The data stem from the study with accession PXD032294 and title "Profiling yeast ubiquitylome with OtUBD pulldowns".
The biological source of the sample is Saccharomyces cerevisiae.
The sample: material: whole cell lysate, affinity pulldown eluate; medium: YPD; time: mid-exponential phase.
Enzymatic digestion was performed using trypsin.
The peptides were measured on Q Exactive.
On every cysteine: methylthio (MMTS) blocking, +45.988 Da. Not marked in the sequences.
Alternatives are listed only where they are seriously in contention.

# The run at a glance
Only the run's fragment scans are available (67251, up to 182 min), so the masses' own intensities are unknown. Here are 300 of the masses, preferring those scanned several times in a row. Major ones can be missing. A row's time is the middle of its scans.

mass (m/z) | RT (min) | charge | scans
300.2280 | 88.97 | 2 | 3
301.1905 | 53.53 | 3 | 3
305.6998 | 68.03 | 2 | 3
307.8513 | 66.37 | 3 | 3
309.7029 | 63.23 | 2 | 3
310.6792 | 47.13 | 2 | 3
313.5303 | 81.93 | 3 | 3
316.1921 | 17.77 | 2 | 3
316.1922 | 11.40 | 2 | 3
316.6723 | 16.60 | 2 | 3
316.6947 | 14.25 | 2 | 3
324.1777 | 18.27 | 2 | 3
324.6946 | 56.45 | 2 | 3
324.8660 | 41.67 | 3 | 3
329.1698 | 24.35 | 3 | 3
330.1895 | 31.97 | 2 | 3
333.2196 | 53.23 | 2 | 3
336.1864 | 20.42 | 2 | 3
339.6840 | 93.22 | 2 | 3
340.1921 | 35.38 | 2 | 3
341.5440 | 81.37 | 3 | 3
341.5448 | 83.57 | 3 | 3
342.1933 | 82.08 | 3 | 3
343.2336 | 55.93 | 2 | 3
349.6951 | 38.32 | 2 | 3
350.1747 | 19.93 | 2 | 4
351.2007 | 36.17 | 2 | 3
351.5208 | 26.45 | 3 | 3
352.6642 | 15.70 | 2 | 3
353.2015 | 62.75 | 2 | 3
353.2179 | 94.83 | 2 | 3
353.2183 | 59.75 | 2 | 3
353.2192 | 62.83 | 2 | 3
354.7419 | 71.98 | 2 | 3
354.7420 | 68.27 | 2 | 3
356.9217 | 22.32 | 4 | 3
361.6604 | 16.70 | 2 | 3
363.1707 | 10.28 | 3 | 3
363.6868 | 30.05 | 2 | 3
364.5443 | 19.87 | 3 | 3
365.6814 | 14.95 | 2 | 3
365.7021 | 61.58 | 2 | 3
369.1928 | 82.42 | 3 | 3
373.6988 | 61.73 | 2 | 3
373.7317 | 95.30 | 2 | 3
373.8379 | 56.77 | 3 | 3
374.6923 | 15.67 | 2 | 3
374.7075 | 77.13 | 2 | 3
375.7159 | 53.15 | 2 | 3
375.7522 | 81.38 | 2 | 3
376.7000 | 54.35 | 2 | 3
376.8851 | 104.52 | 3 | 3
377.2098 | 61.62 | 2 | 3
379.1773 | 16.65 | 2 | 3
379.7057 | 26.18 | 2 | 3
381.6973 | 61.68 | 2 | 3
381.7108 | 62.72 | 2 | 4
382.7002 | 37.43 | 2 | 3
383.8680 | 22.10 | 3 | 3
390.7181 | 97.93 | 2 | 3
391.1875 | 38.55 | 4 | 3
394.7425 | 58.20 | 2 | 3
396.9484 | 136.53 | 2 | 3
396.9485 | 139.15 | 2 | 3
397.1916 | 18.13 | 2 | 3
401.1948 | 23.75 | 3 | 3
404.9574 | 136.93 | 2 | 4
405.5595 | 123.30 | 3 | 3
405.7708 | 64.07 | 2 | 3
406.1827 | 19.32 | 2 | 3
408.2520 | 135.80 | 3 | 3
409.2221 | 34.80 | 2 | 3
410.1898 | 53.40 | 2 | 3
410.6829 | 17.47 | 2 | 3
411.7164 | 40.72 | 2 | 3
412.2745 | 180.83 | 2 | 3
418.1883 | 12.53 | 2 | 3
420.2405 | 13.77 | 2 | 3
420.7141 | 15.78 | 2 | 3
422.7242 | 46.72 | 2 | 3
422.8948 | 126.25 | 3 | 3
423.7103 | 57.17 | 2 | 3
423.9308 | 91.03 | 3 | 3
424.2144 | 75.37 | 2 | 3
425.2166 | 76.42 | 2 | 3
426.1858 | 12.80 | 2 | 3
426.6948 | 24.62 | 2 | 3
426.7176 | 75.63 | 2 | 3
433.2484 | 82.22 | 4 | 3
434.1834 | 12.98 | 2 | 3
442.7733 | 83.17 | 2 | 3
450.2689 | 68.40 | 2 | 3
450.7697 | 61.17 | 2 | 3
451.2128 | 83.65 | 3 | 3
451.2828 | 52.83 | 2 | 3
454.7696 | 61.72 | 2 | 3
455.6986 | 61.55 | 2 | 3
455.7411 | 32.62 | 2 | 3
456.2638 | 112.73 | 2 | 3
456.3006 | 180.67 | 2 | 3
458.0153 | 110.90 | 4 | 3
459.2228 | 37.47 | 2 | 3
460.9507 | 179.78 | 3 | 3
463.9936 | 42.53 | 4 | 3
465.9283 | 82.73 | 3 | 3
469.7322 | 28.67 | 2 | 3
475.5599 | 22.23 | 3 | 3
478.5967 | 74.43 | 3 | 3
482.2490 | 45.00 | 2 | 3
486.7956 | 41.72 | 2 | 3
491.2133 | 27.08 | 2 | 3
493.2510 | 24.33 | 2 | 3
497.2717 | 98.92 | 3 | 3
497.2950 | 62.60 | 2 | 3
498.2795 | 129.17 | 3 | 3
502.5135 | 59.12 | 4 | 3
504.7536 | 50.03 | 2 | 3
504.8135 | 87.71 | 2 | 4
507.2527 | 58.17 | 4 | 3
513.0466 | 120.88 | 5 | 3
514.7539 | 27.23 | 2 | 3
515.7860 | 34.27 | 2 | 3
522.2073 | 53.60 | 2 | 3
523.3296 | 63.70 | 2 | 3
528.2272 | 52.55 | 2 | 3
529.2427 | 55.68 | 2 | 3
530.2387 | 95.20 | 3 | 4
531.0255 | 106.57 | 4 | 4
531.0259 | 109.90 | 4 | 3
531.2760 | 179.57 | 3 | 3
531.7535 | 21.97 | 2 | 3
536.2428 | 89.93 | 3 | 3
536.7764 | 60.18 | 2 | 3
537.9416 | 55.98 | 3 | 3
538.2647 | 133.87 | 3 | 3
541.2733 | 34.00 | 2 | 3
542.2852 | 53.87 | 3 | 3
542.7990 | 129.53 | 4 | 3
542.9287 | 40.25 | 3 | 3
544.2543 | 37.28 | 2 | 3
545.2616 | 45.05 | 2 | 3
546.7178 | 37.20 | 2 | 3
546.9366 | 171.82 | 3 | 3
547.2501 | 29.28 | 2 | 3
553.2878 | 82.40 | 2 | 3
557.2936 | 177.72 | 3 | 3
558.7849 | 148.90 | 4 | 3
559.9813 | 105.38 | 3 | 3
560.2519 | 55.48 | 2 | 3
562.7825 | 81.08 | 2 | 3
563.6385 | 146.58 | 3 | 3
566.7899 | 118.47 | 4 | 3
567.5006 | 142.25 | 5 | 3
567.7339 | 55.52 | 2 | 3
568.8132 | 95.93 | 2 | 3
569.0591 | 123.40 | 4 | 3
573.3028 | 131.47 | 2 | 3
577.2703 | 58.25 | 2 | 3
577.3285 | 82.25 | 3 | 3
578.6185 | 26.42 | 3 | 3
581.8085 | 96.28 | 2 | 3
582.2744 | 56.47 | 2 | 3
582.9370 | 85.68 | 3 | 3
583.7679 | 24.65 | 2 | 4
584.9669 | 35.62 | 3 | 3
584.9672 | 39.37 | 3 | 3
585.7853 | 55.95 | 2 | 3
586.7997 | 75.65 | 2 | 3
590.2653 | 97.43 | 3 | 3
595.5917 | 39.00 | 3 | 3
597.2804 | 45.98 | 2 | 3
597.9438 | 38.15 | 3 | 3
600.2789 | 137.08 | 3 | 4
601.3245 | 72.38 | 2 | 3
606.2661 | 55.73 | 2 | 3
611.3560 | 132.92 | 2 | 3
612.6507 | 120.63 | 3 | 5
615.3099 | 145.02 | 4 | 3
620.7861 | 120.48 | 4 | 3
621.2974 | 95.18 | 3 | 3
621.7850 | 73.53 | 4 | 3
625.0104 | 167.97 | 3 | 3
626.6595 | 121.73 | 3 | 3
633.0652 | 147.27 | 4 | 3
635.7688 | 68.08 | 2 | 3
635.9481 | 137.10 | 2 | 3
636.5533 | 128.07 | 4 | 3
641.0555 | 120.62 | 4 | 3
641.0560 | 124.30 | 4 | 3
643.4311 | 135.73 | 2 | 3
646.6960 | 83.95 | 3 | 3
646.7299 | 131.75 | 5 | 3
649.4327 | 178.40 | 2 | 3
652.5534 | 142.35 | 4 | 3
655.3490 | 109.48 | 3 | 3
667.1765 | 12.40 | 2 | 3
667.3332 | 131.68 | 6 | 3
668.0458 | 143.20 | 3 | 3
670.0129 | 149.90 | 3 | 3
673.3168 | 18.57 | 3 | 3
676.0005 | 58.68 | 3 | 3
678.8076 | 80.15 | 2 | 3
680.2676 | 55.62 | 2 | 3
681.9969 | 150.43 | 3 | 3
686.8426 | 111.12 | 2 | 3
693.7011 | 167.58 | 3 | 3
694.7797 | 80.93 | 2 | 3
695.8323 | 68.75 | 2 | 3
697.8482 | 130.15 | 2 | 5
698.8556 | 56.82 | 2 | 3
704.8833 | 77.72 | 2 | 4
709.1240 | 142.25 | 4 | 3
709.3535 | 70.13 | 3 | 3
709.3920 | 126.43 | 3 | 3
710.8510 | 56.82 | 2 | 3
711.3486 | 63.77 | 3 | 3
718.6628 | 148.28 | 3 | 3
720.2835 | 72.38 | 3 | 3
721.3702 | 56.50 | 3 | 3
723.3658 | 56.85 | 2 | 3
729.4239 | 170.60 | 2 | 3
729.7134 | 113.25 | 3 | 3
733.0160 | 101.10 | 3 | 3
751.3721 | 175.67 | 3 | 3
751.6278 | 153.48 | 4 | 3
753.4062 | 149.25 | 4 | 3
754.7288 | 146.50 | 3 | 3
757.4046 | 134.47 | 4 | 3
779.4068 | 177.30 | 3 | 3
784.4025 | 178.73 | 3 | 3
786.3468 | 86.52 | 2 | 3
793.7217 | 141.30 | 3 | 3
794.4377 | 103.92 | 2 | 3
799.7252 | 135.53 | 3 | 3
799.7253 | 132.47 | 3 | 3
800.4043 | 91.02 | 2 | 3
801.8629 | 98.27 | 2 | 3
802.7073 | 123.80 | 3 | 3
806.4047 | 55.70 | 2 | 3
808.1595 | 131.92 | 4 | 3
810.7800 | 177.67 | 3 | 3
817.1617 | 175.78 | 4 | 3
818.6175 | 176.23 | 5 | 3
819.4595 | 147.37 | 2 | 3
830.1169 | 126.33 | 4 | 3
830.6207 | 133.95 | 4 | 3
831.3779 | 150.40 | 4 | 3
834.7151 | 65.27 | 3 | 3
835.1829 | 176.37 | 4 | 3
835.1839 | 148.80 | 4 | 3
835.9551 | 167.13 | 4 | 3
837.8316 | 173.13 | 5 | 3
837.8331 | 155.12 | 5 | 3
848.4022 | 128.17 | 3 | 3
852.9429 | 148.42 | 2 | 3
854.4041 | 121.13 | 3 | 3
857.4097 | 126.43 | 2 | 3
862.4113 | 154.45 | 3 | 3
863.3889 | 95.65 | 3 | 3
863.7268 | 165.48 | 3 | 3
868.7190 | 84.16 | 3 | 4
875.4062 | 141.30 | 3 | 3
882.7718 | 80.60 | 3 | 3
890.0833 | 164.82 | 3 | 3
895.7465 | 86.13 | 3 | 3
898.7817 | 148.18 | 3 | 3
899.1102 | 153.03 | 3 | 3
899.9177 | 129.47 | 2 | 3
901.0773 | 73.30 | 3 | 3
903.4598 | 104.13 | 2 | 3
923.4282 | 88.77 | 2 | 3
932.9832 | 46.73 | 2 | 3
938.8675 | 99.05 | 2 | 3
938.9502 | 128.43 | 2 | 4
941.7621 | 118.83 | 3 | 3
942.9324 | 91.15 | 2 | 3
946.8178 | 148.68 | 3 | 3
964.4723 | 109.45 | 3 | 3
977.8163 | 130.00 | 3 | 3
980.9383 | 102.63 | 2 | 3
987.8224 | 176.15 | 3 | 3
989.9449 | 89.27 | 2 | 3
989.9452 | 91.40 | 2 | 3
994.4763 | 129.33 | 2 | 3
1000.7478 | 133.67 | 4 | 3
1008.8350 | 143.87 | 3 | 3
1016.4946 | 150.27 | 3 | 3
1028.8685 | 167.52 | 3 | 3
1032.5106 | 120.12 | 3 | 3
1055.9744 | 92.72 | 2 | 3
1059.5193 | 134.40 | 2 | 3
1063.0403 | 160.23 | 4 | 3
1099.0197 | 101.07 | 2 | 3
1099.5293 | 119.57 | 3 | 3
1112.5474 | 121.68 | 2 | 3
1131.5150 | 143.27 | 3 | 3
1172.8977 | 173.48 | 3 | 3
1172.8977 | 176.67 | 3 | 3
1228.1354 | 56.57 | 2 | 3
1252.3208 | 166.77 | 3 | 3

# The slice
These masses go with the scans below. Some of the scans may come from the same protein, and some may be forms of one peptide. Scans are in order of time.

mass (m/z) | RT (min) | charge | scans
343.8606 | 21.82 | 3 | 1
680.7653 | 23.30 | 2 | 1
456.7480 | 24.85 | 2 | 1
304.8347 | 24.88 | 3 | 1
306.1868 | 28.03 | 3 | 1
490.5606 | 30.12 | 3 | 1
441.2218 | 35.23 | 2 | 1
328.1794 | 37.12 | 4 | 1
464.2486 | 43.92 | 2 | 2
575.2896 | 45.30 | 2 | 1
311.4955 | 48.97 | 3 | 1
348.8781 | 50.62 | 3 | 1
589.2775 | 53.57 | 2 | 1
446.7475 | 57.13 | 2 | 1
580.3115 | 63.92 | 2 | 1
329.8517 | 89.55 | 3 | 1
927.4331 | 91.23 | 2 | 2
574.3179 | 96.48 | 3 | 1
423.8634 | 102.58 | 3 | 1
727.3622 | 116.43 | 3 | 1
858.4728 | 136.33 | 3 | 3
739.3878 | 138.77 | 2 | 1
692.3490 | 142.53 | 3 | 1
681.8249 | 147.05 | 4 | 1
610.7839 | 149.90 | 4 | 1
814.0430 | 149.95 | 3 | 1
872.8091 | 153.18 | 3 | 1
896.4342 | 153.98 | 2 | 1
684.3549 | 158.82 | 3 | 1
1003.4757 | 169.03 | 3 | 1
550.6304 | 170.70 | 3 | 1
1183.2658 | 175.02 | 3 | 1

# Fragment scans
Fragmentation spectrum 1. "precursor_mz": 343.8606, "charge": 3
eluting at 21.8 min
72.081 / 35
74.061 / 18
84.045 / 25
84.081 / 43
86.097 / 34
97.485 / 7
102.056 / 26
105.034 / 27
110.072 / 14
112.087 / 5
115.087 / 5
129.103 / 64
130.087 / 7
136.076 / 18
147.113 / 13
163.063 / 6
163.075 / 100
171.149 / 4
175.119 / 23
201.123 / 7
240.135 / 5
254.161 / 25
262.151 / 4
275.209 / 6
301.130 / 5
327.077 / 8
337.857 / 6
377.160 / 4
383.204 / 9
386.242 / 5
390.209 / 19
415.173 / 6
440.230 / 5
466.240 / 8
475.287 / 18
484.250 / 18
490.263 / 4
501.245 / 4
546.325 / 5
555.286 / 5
Fragment matches: 147.113 is y1, 74.061 is y1²⁺, 275.209 is y2, 475.287 is y4, 546.325 is y5, 254.161 is b2, 383.204 is b3, 484.250 is b4, 555.286 is b5, 129.103 is y1-H2O, 130.087 is y1-NH3, 386.242 is y3-H2O, 466.240 is b4-H2O, 337.857 is parent-H2O³⁺, 84.045 is imm E-H2O, 84.081 is imm K-NH3, 102.056 is imm E, 112.087 is imm R-NH3
Suggested sequence: RPETAAEKK (confidence 0.99)

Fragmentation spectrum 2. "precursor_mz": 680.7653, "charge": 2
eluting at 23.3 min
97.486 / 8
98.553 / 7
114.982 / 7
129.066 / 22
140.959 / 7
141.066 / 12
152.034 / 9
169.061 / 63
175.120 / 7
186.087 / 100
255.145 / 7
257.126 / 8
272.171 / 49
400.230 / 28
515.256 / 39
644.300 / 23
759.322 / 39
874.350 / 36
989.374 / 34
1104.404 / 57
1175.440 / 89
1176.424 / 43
Fragment matches: 175.120 is y1, 272.171 is y2, 400.230 is y3, 515.256 is y4, 644.300 is y5, 759.322 is y6, 874.350 is y7, 989.374 is y8, 1104.404 is y9, 1175.440 is y10, 186.087 is b2, 257.126 is b3, 255.145 is y2-NH3, 169.061 is b2-NH3
Suggested sequence: GQADDDDEDQPR (confidence 0.99)

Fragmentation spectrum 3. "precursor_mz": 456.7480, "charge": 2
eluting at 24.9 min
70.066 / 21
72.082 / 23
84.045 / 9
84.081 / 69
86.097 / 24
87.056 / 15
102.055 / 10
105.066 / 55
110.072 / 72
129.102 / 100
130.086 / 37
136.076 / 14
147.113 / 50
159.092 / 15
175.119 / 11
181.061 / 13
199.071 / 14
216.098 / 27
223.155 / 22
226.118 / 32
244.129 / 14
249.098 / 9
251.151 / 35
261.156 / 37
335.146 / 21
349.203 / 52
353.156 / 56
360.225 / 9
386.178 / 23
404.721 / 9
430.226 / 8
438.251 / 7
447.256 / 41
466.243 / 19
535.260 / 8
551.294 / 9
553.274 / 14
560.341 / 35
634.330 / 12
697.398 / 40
Fragment matches: 147.113 is y1, 261.156 is y2, 360.225 is y3, 447.256 is y4, 560.341 is y5, 697.398 is y6, 349.203 is y6²⁺, 216.098 is b2, 353.156 is b3, 466.243 is b4, 553.274 is b5, 129.102 is y1-H2O, 130.086 is y1-NH3, 244.129 is y2-NH3, 430.226 is y4-NH3, 404.721 is y7-NH3²⁺, 199.071 is b2-NH3, 335.146 is b3-H2O, 535.260 is b5-H2O, 634.330 is b6-H2O, 223.155 is int HI-CO, 251.151 is int HI, 72.082 is imm V, 84.045 is imm Q-NH3, 84.081 is imm K-NH3, 86.097 is imm L/I, 87.056 is imm N, 110.072 is imm H
Suggested sequence: SQHISVNK (confidence 0.99)

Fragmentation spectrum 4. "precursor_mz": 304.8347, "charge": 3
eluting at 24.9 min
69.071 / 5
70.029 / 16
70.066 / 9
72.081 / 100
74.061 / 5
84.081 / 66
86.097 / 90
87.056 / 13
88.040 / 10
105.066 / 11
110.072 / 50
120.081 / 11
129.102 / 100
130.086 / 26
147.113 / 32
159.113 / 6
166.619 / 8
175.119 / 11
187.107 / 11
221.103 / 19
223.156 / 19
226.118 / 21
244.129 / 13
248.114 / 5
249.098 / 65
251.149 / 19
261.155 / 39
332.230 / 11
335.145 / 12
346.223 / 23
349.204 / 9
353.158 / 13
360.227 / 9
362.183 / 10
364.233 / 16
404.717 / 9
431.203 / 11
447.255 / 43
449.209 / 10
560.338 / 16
Same neutral mass as scan 3, in a different charge state and at about the same time. Shared peaks include that scan's b3, y1, y2, y3, y4, y5 and y6²⁺.
Fragment matches: 147.113 is y1, 74.061 is y1²⁺, 261.155 is y2, 360.227 is y3, 447.255 is y4, 560.338 is y5, 349.204 is y6²⁺, 353.158 is b3, 129.102 is y1-H2O, 130.086 is y1-NH3, 244.129 is y2-NH3, 404.717 is y7-NH3²⁺, 335.145 is b3-H2O, 449.209 is b4-NH3, 159.113 is int SV-CO, 187.107 is int SV, 223.156 is int HI-CO, 251.149 is int HI, 72.081 is imm V, 84.081 is imm K-NH3, 86.097 is imm L/I, 87.056 is imm N, 110.072 is imm H
Suggested sequence: SQHISVNK (confidence 0.99)

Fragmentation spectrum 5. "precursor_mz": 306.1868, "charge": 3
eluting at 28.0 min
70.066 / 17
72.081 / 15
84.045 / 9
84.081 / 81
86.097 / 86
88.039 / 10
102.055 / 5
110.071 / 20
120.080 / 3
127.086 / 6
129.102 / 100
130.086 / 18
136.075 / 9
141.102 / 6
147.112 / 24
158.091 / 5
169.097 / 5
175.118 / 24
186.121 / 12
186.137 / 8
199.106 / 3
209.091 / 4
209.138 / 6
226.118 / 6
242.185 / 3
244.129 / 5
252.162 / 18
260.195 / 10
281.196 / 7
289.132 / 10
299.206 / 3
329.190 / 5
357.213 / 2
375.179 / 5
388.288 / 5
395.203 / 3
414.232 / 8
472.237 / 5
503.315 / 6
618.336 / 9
Fragment matches: 147.112 is y1, 260.195 is y2, 388.288 is y3, 503.315 is y4, 252.162 is y4²⁺, 618.336 is y5, 186.121 is b2, 299.206 is b3, 414.232 is b4, 129.102 is y1-H2O, 130.086 is y1-NH3, 242.185 is y2-H2O, 186.137 is y3-NH3²⁺, 357.213 is y6-H2O²⁺, 169.097 is b2-NH3, 281.196 is b3-H2O, 141.102 is b3-H2O²⁺, 199.106 is b4-NH3²⁺, 472.237 is int KLDD, 84.081 is imm K-NH3, 86.097 is imm L/I, 88.039 is imm D
Suggested sequence: GKLDDKIK (confidence 0.99)

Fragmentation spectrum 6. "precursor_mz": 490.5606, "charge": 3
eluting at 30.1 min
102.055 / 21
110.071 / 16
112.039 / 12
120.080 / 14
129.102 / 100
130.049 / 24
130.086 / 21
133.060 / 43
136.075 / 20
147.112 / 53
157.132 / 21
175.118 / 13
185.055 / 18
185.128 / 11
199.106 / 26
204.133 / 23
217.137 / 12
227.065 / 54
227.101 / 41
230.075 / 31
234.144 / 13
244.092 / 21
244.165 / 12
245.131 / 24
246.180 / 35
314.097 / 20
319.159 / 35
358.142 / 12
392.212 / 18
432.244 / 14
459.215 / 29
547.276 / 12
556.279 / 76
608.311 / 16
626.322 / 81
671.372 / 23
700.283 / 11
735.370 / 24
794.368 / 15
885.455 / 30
Fragment matches: 147.112 is y1, 234.144 is y2, 392.212 is y4, 626.322 is y6, 885.455 is y8, 556.279 is y10²⁺, 130.049 is b1, 129.102 is y1-H2O, 130.086 is y1-NH3, 608.311 is y6-H2O, 547.276 is y10-H2O²⁺, 227.065 is b2-H2O, 102.055 is a1, 358.142 is int PEM, 110.071 is imm H
Suggested sequence: [+42.0106]-SDNPEMKPHGTSK (confidence 0.99)

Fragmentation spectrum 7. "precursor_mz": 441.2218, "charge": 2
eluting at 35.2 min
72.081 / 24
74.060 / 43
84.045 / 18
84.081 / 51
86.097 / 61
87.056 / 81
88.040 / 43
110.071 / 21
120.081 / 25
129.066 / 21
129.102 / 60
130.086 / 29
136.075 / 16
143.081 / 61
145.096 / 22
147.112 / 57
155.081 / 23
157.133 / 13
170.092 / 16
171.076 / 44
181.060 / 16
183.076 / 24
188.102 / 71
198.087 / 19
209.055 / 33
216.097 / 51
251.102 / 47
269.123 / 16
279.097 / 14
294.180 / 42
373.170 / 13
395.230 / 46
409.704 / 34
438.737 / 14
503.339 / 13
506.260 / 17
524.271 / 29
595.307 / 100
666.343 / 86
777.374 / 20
Fragment matches: 147.112 is y1, 294.180 is y2, 395.230 is y3, 524.271 is y4, 595.307 is y5, 666.343 is y6, 216.097 is b2, 129.102 is y1-H2O, 130.086 is y1-NH3, 506.260 is y4-H2O, 198.087 is b2-H2O, 269.123 is b3-H2O, 87.056 is a1, 188.102 is a2, 143.081 is int AA, 373.170 is int TAAE, 74.060 is imm T, 84.045 is imm E-H2O, 84.081 is imm K-NH3, 120.081 is imm F
Suggested sequence: NTAAETFK (confidence 0.99)

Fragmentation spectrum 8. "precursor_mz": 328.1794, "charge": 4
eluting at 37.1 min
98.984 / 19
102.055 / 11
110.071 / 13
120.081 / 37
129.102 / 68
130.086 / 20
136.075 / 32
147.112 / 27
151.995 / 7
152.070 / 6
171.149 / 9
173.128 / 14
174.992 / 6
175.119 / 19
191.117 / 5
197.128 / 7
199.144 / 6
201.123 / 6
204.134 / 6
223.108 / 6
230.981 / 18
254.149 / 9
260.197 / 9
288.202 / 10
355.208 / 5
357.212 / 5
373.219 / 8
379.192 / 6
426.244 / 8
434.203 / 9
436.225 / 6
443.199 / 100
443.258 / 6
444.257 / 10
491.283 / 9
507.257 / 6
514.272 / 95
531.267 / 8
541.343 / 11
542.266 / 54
Fragment matches: 175.119 is y1, 373.219 is y3, 444.257 is y4, 357.212 is b3, 355.208 is y3-H2O, 426.244 is y4-H2O, 102.055 is imm E, 136.075 is imm Y
Suggested sequence: KLDESYKAPTR with an M+2 precursor (confidence 0.75)

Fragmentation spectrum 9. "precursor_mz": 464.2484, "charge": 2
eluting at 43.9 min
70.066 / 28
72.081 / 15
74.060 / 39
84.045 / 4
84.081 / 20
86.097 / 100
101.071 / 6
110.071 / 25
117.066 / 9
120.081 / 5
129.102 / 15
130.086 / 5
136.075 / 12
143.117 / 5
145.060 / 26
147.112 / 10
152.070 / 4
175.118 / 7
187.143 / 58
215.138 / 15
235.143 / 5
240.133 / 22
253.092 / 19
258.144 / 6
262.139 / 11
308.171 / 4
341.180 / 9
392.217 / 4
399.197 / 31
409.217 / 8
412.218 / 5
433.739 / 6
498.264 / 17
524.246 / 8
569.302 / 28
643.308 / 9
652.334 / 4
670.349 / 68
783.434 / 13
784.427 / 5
Fragment matches: 147.112 is y1, 262.139 is y2, 399.197 is y3, 498.264 is y4, 569.302 is y5, 670.349 is y6, 783.434 is y7, 392.217 is y7²⁺, 145.060 is b1, 258.144 is b2, 129.102 is y1-H2O, 130.086 is y1-NH3, 652.334 is y6-H2O, 240.133 is b2-H2O, 341.180 is b3-H2O, 412.218 is b4-H2O, 117.066 is a1, 187.143 is int LT-CO, 215.138 is int LT, 253.092 is int HD, 308.171 is int AVH, 409.217 is int TAVH, 72.081 is imm V, 74.060 is imm T, 84.081 is imm K-NH3, 86.097 is imm L/I, 110.071 is imm H
Suggested sequence: [+43.0058]-TLTAVHDK (confidence 0.85)

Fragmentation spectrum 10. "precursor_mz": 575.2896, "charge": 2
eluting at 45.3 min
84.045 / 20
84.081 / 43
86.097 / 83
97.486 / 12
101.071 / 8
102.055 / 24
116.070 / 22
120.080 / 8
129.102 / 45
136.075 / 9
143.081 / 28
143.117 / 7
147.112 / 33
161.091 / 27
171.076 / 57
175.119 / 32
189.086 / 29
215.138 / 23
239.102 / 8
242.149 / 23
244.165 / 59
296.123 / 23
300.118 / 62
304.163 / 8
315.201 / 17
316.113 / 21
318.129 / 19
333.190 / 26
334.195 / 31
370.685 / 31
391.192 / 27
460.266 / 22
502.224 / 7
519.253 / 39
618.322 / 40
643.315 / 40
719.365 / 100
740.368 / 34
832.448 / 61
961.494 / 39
Fragment matches: 175.119 is y1, 304.163 is y2, 391.192 is y3, 519.253 is y4, 618.322 is y5, 719.365 is y6, 832.448 is y7, 961.494 is y8, 189.086 is b2, 318.129 is b3, 502.224 is y4-NH3, 171.076 is b2-H2O, 300.118 is b3-H2O, 161.091 is a2, 215.138 is int LT, 84.045 is imm E-H2O, 86.097 is imm L/I, 101.071 is imm Q, 102.055 is imm E
Suggested sequence: STELTVQSER (confidence 0.99)

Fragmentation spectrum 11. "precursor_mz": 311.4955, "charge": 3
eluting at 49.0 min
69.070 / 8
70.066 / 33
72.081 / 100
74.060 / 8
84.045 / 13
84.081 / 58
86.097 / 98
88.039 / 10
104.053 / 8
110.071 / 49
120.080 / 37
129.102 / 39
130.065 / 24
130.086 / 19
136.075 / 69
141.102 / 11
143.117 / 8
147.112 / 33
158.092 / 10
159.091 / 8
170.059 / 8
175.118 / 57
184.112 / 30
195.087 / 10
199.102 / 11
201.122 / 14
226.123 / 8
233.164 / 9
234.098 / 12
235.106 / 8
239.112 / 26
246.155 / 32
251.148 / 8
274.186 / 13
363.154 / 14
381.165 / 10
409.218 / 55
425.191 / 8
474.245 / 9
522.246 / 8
Fragment matches: 175.118 is y1, 246.155 is y2, 409.218 is y3, 239.112 is b2, 425.191 is b3, 158.092 is y1-NH3, 235.106 is int YA, 72.081 is imm V, 74.060 is imm T, 110.071 is imm H, 136.075 is imm Y, 159.091 is imm W
Suggested sequence: HTWVYAR (confidence 0.98)

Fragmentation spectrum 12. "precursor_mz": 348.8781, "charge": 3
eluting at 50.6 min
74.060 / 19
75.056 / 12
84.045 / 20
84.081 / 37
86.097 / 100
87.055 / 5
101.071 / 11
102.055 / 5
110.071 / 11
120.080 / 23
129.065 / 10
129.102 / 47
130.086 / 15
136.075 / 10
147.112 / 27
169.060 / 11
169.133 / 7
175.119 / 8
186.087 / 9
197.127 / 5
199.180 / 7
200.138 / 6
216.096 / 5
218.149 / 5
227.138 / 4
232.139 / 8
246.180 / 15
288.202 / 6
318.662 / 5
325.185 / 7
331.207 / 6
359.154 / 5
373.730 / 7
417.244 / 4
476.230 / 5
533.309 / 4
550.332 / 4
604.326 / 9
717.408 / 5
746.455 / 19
Fragment matches: 147.112 is y1, 74.060 is y1²⁺, 550.332 is y4, 746.455 is y6, 373.730 is y6²⁺, 129.102 is y1-H2O, 130.086 is y1-NH3, 533.309 is y4-NH3, 169.133 is int PV-CO, 186.087 is int GQ, 197.127 is int PV, 325.185 is int QPV, 84.045 is imm Q-NH3, 84.081 is imm K-NH3, 86.097 is imm L/I, 101.071 is imm Q, 120.080 is imm F
Suggested sequence: IGQPVQFKK (confidence 0.90)

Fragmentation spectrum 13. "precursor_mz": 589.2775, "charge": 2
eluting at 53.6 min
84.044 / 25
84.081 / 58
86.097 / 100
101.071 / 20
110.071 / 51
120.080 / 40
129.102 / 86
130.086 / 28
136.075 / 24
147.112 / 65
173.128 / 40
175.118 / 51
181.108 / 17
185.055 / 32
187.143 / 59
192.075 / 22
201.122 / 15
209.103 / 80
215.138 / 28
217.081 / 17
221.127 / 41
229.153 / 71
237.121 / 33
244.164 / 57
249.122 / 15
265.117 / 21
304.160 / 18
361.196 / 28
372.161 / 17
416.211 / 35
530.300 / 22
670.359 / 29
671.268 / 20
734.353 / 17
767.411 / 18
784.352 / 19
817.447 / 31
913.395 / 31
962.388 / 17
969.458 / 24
Fragment matches: 147.112 is y1, 244.164 is y2, 209.103 is b2, 372.161 is b3, 129.102 is y1-H2O, 130.086 is y1-NH3, 181.108 is a2, 84.044 is imm Q-NH3, 84.081 is imm K-NH3, 101.071 is imm Q, 110.071 is imm H, 136.075 is imm Y
Suggested sequence: AHYQMATMPK (confidence 0.90)

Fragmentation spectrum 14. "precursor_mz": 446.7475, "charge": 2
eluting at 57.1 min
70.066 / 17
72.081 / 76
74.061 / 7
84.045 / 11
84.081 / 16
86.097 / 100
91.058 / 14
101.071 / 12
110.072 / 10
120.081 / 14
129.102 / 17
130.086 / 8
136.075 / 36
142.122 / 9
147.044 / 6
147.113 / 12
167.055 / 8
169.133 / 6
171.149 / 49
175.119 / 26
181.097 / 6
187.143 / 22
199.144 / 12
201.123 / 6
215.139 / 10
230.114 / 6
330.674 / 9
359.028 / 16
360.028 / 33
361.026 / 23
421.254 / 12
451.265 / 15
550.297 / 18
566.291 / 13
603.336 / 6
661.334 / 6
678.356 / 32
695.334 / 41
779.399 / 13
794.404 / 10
Fragment matches: 175.119 is y1, 421.254 is y3, 550.297 is y4, 678.356 is y5, 779.399 is y6, 215.139 is b2, 661.334 is y5-NH3, 330.674 is y5-H2O²⁺, 187.143 is a2, 230.114 is int TQ, 72.081 is imm V, 74.061 is imm T, 84.045 is imm E-H2O, 86.097 is imm L/I, 101.071 is imm Q, 120.081 is imm F
Suggested sequence: LTQEFVR (confidence 0.99)
Probably co-isolated: VVEDLYR/2 at m/z 447.24, with 199.144 is b2, 451.265 is y3, 566.291 is y4, 695.334 is y5, 794.404 is y6

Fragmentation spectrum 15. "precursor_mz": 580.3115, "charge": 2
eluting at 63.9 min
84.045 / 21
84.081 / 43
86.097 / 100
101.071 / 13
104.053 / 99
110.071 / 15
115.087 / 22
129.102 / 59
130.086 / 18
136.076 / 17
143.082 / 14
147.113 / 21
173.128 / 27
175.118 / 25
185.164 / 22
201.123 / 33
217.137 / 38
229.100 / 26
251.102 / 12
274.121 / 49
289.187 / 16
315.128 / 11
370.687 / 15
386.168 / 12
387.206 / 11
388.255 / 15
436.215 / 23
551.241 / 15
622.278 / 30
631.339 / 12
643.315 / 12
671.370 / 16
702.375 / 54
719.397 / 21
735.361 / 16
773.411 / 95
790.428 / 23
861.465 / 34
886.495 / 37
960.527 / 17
Fragment matches: 147.113 is y1, 289.187 is y3, 388.255 is y4, 631.339 is y6, 702.375 is y7, 773.411 is y8, 886.495 is y9, 143.082 is b2, 274.121 is b3, 387.206 is b4, 129.102 is y1-H2O, 130.086 is y1-NH3, 201.123 is y2-NH3, 115.087 is a2, 315.128 is int AQD, 386.168 is int AAQD, 84.045 is imm Q-NH3, 84.081 is imm K-NH3, 86.097 is imm L/I, 101.071 is imm Q, 104.053 is imm M
Suggested sequence: AAMLAAQDVAAK (confidence 0.99)

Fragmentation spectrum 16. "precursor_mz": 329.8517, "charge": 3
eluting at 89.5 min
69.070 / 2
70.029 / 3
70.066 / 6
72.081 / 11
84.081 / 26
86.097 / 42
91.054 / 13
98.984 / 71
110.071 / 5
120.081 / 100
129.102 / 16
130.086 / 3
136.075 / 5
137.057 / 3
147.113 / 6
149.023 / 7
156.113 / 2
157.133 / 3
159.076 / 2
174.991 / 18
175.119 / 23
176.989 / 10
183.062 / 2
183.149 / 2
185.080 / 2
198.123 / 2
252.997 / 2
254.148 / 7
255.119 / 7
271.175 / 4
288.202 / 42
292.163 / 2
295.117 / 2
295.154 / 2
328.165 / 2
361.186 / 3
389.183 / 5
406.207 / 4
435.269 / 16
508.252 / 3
Fragment matches: 175.119 is y1, 288.202 is y2, 435.269 is y3, 292.163 is b2, 406.207 is b3, 271.175 is y2-NH3, 389.183 is b3-NH3, 84.081 is imm K-NH3, 86.097 is imm L/I, 120.081 is imm F, 136.075 is imm Y
Suggested sequence: KYNFFIR (confidence 0.99)

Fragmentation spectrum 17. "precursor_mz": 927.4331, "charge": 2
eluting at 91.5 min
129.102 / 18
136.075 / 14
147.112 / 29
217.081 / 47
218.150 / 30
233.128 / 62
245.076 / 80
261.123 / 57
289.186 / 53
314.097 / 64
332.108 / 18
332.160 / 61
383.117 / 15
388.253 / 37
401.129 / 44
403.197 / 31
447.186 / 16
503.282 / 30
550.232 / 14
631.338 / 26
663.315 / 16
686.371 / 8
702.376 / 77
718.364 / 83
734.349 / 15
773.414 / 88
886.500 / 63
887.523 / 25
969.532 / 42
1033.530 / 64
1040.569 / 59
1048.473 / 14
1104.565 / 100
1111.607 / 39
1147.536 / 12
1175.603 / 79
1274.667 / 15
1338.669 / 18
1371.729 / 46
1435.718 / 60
Against scan 15, the neutral mass is about 694.24 Da heavier. Shared peaks include that scan's y1, y3, y4, y6, y7, y8 and y9.
Fragment matches: 147.112 is y1, 218.150 is y2, 289.186 is y3, 388.253 is y4, 503.282 is y5, 631.338 is y6, 702.376 is y7, 773.414 is y8, 886.500 is y9, 1033.530 is y10, 1104.565 is y11, 1175.603 is y12, 1338.669 is y13, 1435.718 is y14, 718.364 is y14²⁺, 245.076 is b2, 332.108 is b3, 129.102 is y1-H2O, 969.532 is y10-CH4SO, 1040.569 is y11-CH4SO, 1111.607 is y12-CH4SO, 1274.667 is y13-CH4SO, 1371.729 is y14-CH4SO, 314.097 is b3-H2O, 401.129 is b4-H2O, 217.081 is a2, 233.128 is int PY-CO, 261.123 is int PY, 332.160 is int PYA, 403.197 is int PYAA, 550.232 is int PYAAM[+15.9949], 663.315 is int PYAAM[+15.9949]L, 136.075 is imm Y
Suggested sequence: DESSPYAAM[+15.9949]LAAQDVAAK (confidence 0.99)

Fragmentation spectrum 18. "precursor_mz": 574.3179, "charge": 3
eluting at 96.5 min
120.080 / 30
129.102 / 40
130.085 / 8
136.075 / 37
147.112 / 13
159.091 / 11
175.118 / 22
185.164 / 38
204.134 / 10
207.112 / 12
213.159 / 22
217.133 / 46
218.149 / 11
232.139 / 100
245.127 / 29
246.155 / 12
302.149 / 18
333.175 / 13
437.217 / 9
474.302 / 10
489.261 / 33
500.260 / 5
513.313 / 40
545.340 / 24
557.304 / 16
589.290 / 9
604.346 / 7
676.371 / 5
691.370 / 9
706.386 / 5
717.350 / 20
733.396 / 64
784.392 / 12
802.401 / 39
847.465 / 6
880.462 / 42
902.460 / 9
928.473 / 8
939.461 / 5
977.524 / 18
Fragment matches: 175.118 is y1, 474.302 is y4, 545.340 is y5, 706.386 is b6, 245.127 is y2-NH3
Suggested sequence: INHLEVDQNIAVISR (confidence 0.70)

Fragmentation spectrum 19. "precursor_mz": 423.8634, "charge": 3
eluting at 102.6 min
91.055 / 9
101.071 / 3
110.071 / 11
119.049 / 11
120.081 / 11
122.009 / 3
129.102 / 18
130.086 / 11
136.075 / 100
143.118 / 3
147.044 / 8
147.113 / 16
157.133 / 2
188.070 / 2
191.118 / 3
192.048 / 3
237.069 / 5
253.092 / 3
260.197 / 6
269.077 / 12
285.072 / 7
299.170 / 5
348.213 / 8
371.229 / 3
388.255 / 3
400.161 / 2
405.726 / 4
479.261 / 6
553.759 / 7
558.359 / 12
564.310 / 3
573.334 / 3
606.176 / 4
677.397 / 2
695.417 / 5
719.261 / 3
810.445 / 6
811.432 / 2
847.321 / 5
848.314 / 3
Fragment matches: 147.113 is y1, 260.197 is y2, 388.255 is y3, 558.359 is y5, 695.417 is y6, 348.213 is y6²⁺, 810.445 is y7, 405.726 is y7²⁺, 479.261 is y8²⁺, 553.759 is y9²⁺, 129.102 is y1-H2O, 130.086 is y1-NH3, 371.229 is y3-NH3, 285.072 is a2, 253.092 is int DH, 299.170 is int GIQ, 400.161 is int FDH, 101.071 is imm Q, 110.071 is imm H, 120.081 is imm F, 136.075 is imm Y
Suggested sequence: YCFDHGIQLK (confidence 0.99)

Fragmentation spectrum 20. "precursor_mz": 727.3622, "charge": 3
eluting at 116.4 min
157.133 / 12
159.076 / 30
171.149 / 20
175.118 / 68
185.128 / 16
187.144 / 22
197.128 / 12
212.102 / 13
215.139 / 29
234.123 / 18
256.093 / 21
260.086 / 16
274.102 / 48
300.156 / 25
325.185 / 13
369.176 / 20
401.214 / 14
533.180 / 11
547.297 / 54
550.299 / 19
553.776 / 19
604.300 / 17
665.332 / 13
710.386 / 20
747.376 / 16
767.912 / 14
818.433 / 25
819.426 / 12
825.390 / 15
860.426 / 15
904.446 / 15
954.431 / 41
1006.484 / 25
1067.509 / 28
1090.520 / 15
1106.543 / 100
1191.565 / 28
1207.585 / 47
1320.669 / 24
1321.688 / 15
Fragment matches: 175.118 is y1, 550.299 is y4, 665.332 is y5, 1106.543 is y9, 553.776 is y9²⁺, 1207.585 is y10, 604.300 is y10²⁺, 1320.669 is y11, 767.912 is y13²⁺, 159.076 is b2, 274.102 is b3, 533.180 is b6, 904.446 is y7-H2O, 256.093 is b3-H2O, 187.144 is int IT-CO, 197.128 is int IT-H2O, 215.139 is int IT, 260.086 is int GDS
Suggested sequence: TGDSGDITLLTPSEKDFVER (confidence 0.99)

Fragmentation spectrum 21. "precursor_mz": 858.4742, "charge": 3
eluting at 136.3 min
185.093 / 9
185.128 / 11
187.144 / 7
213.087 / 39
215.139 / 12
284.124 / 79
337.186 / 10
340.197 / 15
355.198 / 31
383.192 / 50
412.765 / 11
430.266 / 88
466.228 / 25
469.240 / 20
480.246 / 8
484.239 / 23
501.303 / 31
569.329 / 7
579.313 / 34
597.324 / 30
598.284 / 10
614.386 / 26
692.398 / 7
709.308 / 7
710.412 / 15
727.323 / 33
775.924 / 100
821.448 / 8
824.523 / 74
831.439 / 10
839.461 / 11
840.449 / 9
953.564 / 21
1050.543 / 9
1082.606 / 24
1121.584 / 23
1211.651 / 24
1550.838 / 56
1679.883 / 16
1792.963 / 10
Fragment matches: nothing assigned
Suggested sequence: no confident match

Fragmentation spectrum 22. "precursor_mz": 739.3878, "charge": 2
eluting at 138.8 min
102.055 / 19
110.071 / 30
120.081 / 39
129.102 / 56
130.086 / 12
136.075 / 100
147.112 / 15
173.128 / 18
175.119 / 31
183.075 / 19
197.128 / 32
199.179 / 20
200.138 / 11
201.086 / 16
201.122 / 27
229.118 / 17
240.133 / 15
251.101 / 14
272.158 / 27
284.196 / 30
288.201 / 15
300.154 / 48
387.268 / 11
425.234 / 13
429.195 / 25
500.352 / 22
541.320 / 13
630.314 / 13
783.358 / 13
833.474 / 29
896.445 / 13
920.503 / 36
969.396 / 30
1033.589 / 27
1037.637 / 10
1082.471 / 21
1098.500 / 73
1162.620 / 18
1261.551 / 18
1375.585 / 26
Fragment matches: nothing assigned
Suggested sequence: no peptide assigned

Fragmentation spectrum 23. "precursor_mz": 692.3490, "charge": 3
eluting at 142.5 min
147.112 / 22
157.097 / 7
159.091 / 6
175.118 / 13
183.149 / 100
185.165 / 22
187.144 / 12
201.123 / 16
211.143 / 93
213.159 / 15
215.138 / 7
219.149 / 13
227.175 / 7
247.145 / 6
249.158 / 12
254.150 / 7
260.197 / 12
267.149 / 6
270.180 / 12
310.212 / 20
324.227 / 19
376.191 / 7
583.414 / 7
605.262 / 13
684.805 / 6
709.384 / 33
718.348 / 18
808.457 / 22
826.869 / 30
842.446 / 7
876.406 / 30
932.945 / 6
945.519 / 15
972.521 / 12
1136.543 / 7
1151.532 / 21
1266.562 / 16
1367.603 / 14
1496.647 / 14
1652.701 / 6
Fragment matches: 147.112 is y1, 260.197 is y2, 709.384 is y6, 808.457 is y7, 945.519 is y8, 1151.532 is y10, 1266.562 is y11, 1367.603 is y12, 1496.647 is y13, 826.869 is y15²⁺, 876.406 is y16²⁺, 932.945 is y17²⁺, 211.143 is b2, 324.227 is b3, 183.149 is a2, 157.097 is int VG, 185.165 is int IV-CO, 201.123 is int SL, 213.159 is int IV, 219.149 is int VF-CO, 247.145 is int VF, 270.180 is int IVG, 310.212 is int PIV
Suggested sequence: IPIVGVETN[+0.9840]GCHVFNTSLK (confidence 0.99)

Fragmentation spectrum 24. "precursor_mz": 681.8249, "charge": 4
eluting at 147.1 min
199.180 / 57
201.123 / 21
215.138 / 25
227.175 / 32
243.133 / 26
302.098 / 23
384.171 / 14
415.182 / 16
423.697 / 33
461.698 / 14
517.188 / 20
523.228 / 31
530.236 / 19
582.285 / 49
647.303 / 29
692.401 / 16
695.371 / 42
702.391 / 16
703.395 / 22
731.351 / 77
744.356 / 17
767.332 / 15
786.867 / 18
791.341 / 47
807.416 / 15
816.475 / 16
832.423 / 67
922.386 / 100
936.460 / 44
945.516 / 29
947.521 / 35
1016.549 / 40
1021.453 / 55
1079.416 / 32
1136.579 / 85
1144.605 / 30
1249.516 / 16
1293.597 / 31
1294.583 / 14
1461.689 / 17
Fragment matches: 582.285 is y5, 695.371 is y6, 832.423 is y7, 945.516 is y8, 1016.549 is y9, 1144.605 is y11, 1293.597 is y12, 647.303 is y12²⁺, 1461.689 is y14, 731.351 is y14²⁺, 530.236 is b4, 791.341 is b6, 922.386 is b7, 461.698 is b7²⁺, 1021.453 is b8, 786.867 is y15-H2O²⁺, 384.171 is b3-H2O, 215.138 is int IE-CO, 243.133 is int IE, 517.188 is int PACGAA
Suggested sequence: YTHQFNMVIEPACGAALHLGYNTK (confidence 0.99)

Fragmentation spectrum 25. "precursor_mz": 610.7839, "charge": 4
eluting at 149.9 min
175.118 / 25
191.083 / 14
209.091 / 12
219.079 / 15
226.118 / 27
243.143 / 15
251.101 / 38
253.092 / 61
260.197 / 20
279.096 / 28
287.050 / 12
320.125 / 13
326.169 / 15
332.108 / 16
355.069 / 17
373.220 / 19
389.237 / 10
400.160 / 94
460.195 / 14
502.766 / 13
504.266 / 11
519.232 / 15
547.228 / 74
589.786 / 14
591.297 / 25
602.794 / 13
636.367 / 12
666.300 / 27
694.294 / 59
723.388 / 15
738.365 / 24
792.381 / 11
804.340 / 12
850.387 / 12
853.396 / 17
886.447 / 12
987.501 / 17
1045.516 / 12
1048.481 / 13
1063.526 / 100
Fragment matches: 260.197 is y2, 389.237 is y3, 504.266 is y4, 591.297 is y5, 738.365 is y6, 853.396 is y7, 1063.526 is y9, 792.381 is y13²⁺, 253.092 is b2, 400.160 is b3, 547.228 is b4, 694.294 is b5, 1045.516 is y9-H2O, 519.232 is a4, 666.300 is a5, 243.143 is int NK, 251.101 is int YD-CO, 279.096 is int YD, 326.169 is int PLD, 332.108 is int SDE
Suggested sequence: DHFFFYDYNKPLDFSDEIK (confidence 0.99)

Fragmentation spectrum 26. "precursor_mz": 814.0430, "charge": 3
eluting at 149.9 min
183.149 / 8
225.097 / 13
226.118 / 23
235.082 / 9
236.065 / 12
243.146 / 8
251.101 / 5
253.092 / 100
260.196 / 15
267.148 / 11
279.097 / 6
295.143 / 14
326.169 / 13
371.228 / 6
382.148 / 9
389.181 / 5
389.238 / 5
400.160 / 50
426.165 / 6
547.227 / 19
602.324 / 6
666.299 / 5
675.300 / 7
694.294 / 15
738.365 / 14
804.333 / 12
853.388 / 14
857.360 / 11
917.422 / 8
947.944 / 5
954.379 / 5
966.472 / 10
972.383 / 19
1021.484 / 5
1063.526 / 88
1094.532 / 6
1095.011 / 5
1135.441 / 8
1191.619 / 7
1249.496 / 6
Same neutral mass as scan 25, in a different charge state and at about the same time. The peaks in common include scan 25's b3, b4, b5, y2, y3, y6, y7 and y9.
Fragment matches: 260.196 is y2, 389.238 is y3, 738.365 is y6, 853.388 is y7, 966.472 is y8, 1063.526 is y9, 1191.619 is y10, 253.092 is b2, 400.160 is b3, 547.227 is b4, 694.294 is b5, 857.360 is b6, 972.383 is b7, 1135.441 is b8, 1249.496 is b9, 371.228 is y3-H2O, 235.082 is b2-H2O, 382.148 is b3-H2O, 954.379 is b7-H2O, 225.097 is a2, 666.299 is a5, 243.146 is int NK, 251.101 is int YD-CO, 267.148 is int FF-CO, 279.097 is int YD, 295.143 is int FF, 326.169 is int PLD, 426.165 is int FYD, 675.300 is int PLDFSD
Suggested sequence: DHFFFYDYNKPLDFSDEIK (confidence 0.99)

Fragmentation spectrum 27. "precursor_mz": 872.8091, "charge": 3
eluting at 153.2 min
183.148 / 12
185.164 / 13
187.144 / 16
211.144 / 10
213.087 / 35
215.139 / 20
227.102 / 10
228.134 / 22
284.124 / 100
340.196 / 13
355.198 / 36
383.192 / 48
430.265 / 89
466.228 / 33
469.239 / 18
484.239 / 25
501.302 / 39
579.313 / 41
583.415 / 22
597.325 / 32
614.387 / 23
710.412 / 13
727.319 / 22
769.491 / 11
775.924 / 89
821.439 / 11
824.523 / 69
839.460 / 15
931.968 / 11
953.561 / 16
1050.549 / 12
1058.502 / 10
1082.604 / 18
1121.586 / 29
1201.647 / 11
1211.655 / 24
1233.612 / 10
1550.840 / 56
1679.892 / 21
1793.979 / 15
Fragment matches: nothing assigned
Suggested sequence: unassigned

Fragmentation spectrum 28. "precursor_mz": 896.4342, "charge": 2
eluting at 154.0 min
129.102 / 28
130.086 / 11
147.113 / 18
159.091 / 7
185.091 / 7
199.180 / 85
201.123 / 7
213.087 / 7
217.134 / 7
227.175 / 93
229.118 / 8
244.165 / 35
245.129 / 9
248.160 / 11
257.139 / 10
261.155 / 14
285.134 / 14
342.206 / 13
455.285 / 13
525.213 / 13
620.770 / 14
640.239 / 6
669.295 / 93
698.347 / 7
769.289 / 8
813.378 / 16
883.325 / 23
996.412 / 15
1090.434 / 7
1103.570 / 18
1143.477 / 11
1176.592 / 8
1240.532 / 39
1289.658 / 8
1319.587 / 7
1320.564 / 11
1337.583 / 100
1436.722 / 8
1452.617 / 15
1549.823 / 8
Fragment matches: 147.113 is y1, 248.160 is y2, 525.213 is y4, 640.239 is y5, 769.289 is y6, 883.325 is y7, 996.412 is y8, 1143.477 is y9, 1240.532 is y10, 620.770 is y10²⁺, 1337.583 is y11, 669.295 is y11²⁺, 1452.617 is y12, 227.175 is b2, 455.285 is b4, 129.102 is y1-H2O, 130.086 is y1-NH3, 1320.564 is y11-NH3, 199.180 is a2, 185.091 is int DP-CO, 201.123 is int ID-CO, 213.087 is int DP, 217.134 is int PF-CO, 229.118 is int ID, 245.129 is int PF, 698.347 is int PPFLNE
Suggested sequence: LLIDPPFLNEDCQTK (confidence 0.99)

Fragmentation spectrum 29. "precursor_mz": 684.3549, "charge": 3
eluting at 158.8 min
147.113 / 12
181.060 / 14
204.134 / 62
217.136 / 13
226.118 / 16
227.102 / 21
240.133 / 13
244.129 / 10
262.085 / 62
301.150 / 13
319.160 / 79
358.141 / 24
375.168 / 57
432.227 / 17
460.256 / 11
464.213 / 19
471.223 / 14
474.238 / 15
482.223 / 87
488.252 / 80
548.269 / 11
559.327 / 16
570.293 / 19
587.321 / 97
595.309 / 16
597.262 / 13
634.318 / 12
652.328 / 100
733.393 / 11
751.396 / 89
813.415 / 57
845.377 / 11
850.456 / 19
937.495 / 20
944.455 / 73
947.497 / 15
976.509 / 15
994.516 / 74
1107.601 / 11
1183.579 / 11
Fragment matches: nothing assigned
Suggested sequence: unidentified

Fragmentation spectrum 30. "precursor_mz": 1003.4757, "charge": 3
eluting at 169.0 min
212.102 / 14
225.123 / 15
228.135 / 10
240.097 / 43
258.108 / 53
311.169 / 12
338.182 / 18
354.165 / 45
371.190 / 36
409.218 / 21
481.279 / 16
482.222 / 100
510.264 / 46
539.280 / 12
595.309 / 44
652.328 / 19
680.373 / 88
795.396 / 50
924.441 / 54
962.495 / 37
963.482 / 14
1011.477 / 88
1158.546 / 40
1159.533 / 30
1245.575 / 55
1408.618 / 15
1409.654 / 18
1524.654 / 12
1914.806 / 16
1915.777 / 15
Fragment matches: nothing assigned
Suggested sequence: none found

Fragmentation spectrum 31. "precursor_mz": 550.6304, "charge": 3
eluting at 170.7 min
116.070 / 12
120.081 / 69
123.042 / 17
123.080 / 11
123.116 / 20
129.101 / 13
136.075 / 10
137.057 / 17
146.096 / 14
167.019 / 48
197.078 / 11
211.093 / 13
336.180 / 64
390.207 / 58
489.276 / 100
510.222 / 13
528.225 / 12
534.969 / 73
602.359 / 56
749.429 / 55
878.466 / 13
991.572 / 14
Fragment matches: 390.207 is y3, 489.276 is y4, 602.359 is y5, 749.429 is y6, 878.466 is y7, 528.225 is b5-H2O, 120.081 is imm F
Suggested sequence: STLDELIEFLVTNR (confidence 0.90)

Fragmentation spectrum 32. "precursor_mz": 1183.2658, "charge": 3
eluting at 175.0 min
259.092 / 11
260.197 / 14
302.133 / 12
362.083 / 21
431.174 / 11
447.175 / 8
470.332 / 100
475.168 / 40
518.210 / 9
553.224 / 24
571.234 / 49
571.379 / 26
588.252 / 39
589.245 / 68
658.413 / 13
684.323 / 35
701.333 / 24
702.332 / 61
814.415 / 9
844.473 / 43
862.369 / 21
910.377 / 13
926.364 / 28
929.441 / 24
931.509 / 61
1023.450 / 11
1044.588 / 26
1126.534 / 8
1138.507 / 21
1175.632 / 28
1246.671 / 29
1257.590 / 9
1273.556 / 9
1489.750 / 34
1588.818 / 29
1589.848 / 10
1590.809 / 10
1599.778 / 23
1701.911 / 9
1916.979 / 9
Fragment matches: 260.197 is y2, 470.332 is y4, 571.379 is y5, 658.413 is y6, 844.473 is y8, 931.509 is y9, 1044.588 is y10, 1175.632 is y11, 1246.671 is y12, 1489.750 is y14, 1588.818 is y15, 1701.911 is y16, 1916.979 is y19, 302.133 is b3, 431.174 is b4, 518.210 is b5, 589.245 is b6, 702.332 is b7, 571.234 is b6-H2O, 684.323 is b7-H2O, 259.092 is int EE, 362.083 is int PCD, 475.168 is int IPCD, 588.252 is int PCDLI, 701.333 is int PCDLIL
Suggested sequence: TAEESAIPCDLILLDGSAIVNEAMLSGESTPLLK with an M+1 precursor (confidence 0.99)

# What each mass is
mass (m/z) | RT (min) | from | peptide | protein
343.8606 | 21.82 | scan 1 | RPETAAEKK | RPL8A (or a close relative)
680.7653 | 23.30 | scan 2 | GQADDDDEDQPR | SHP1
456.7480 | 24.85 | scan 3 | SQHISVNK | CHA1
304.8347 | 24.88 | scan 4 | SQHISVNK | CHA1
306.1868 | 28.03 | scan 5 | GKLDDKIK | IDI1
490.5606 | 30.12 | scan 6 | [+42.0106]-SDNPEMKPHGTSK | CDS1
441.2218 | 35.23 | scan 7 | NTAAETFK | RPL8A (or a close relative)
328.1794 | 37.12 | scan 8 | KLDESYKAPTR with an M+2 precursor (uncertain) | SHP1, if the peptide is right
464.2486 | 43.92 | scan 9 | [+43.0058]-TLTAVHDK | RPS7A (or a close relative)
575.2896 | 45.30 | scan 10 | STELTVQSER | RPS11A
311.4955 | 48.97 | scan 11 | HTWVYAR | SPF1
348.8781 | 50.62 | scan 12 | IGQPVQFKK | CHA1
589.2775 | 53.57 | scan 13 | AHYQMATMPK | YMR178W
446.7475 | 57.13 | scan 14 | LTQEFVR | DRS1
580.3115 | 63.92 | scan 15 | AAMLAAQDVAAK | RPS14A (or a close relative)
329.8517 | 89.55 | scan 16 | KYNFFIR | CDS1
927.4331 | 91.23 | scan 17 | DESSPYAAM[+15.9949]LAAQDVAAK | RPS14A (or a close relative)
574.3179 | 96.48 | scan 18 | INHLEVDQNIAVISR (uncertain) | UTP4, if the peptide is right
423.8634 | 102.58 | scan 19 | YCFDHGIQLK | YMR178W
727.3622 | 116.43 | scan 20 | TGDSGDITLLTPSEKDFVER | TBF1
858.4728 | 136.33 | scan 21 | unknown | -
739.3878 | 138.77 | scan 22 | unknown | -
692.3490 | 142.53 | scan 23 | IPIVGVETN[+0.9840]GCHVFNTSLK | CHA1
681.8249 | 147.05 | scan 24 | YTHQFNMVIEPACGAALHLGYNTK | CHA1
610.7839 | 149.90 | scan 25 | DHFFFYDYNKPLDFSDEIK | EFM5
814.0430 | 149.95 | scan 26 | DHFFFYDYNKPLDFSDEIK | EFM5
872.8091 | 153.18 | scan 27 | unknown | -
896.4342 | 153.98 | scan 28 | LLIDPPFLNEDCQTK | EFM5
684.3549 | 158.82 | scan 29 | unknown | -
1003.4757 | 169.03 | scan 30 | unknown | -
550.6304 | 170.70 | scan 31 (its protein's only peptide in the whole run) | STLDELIEFLVTNR | RTS1 (rests on one peptide)
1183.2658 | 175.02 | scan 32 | TAEESAIPCDLILLDGSAIVNEAMLSGESTPLLK with an M+1 precursor | SPF1

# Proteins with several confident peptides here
- Scans 1 and 7: 2 peptides of Large ribosomal subunit protein eL8A (RPL8A, P17076). These scans cover residues 85-92 and 98-106 of its 256 residues. Each could also come from a close relative.
- Scans 3, 4, 12, 23 and 24: 4 peptides of Catabolic L-serine/threonine dehydratase (CHA1, P25379). These scans cover residues 165-172, 202-229 and 272-295 of its 360 residues.
- Scans 6 and 16: 2 peptides of Phosphatidate cytidylyltransferase (CDS1, P38221). These scans cover residues 2-14 and 59-65 of its 457 residues.
- Scans 11 and 32: 2 peptides of Endoplasmic reticulum transmembrane helix translocase (SPF1, P39986). These scans cover residues 283-316 and 785-791 of its 1215 residues.
- Scans 13 and 19: 2 peptides of Uncharacterized protein YMR178W (YMR178W, Q03219). These scans cover residues 31-40 and 119-128 of its 274 residues.
- Scans 15 and 17: 2 peptides of Small ribosomal subunit protein uS11A (RPS14A, P06367). These scans cover residues 53-70 of its 137 residues. Each could also come from a close relative.
- Scans 25, 26 and 28: 2 peptides of Protein-lysine N-methyltransferase EFM5 (EFM5, P53200). These scans cover residues 133-151 and 157-171 of its 248 residues.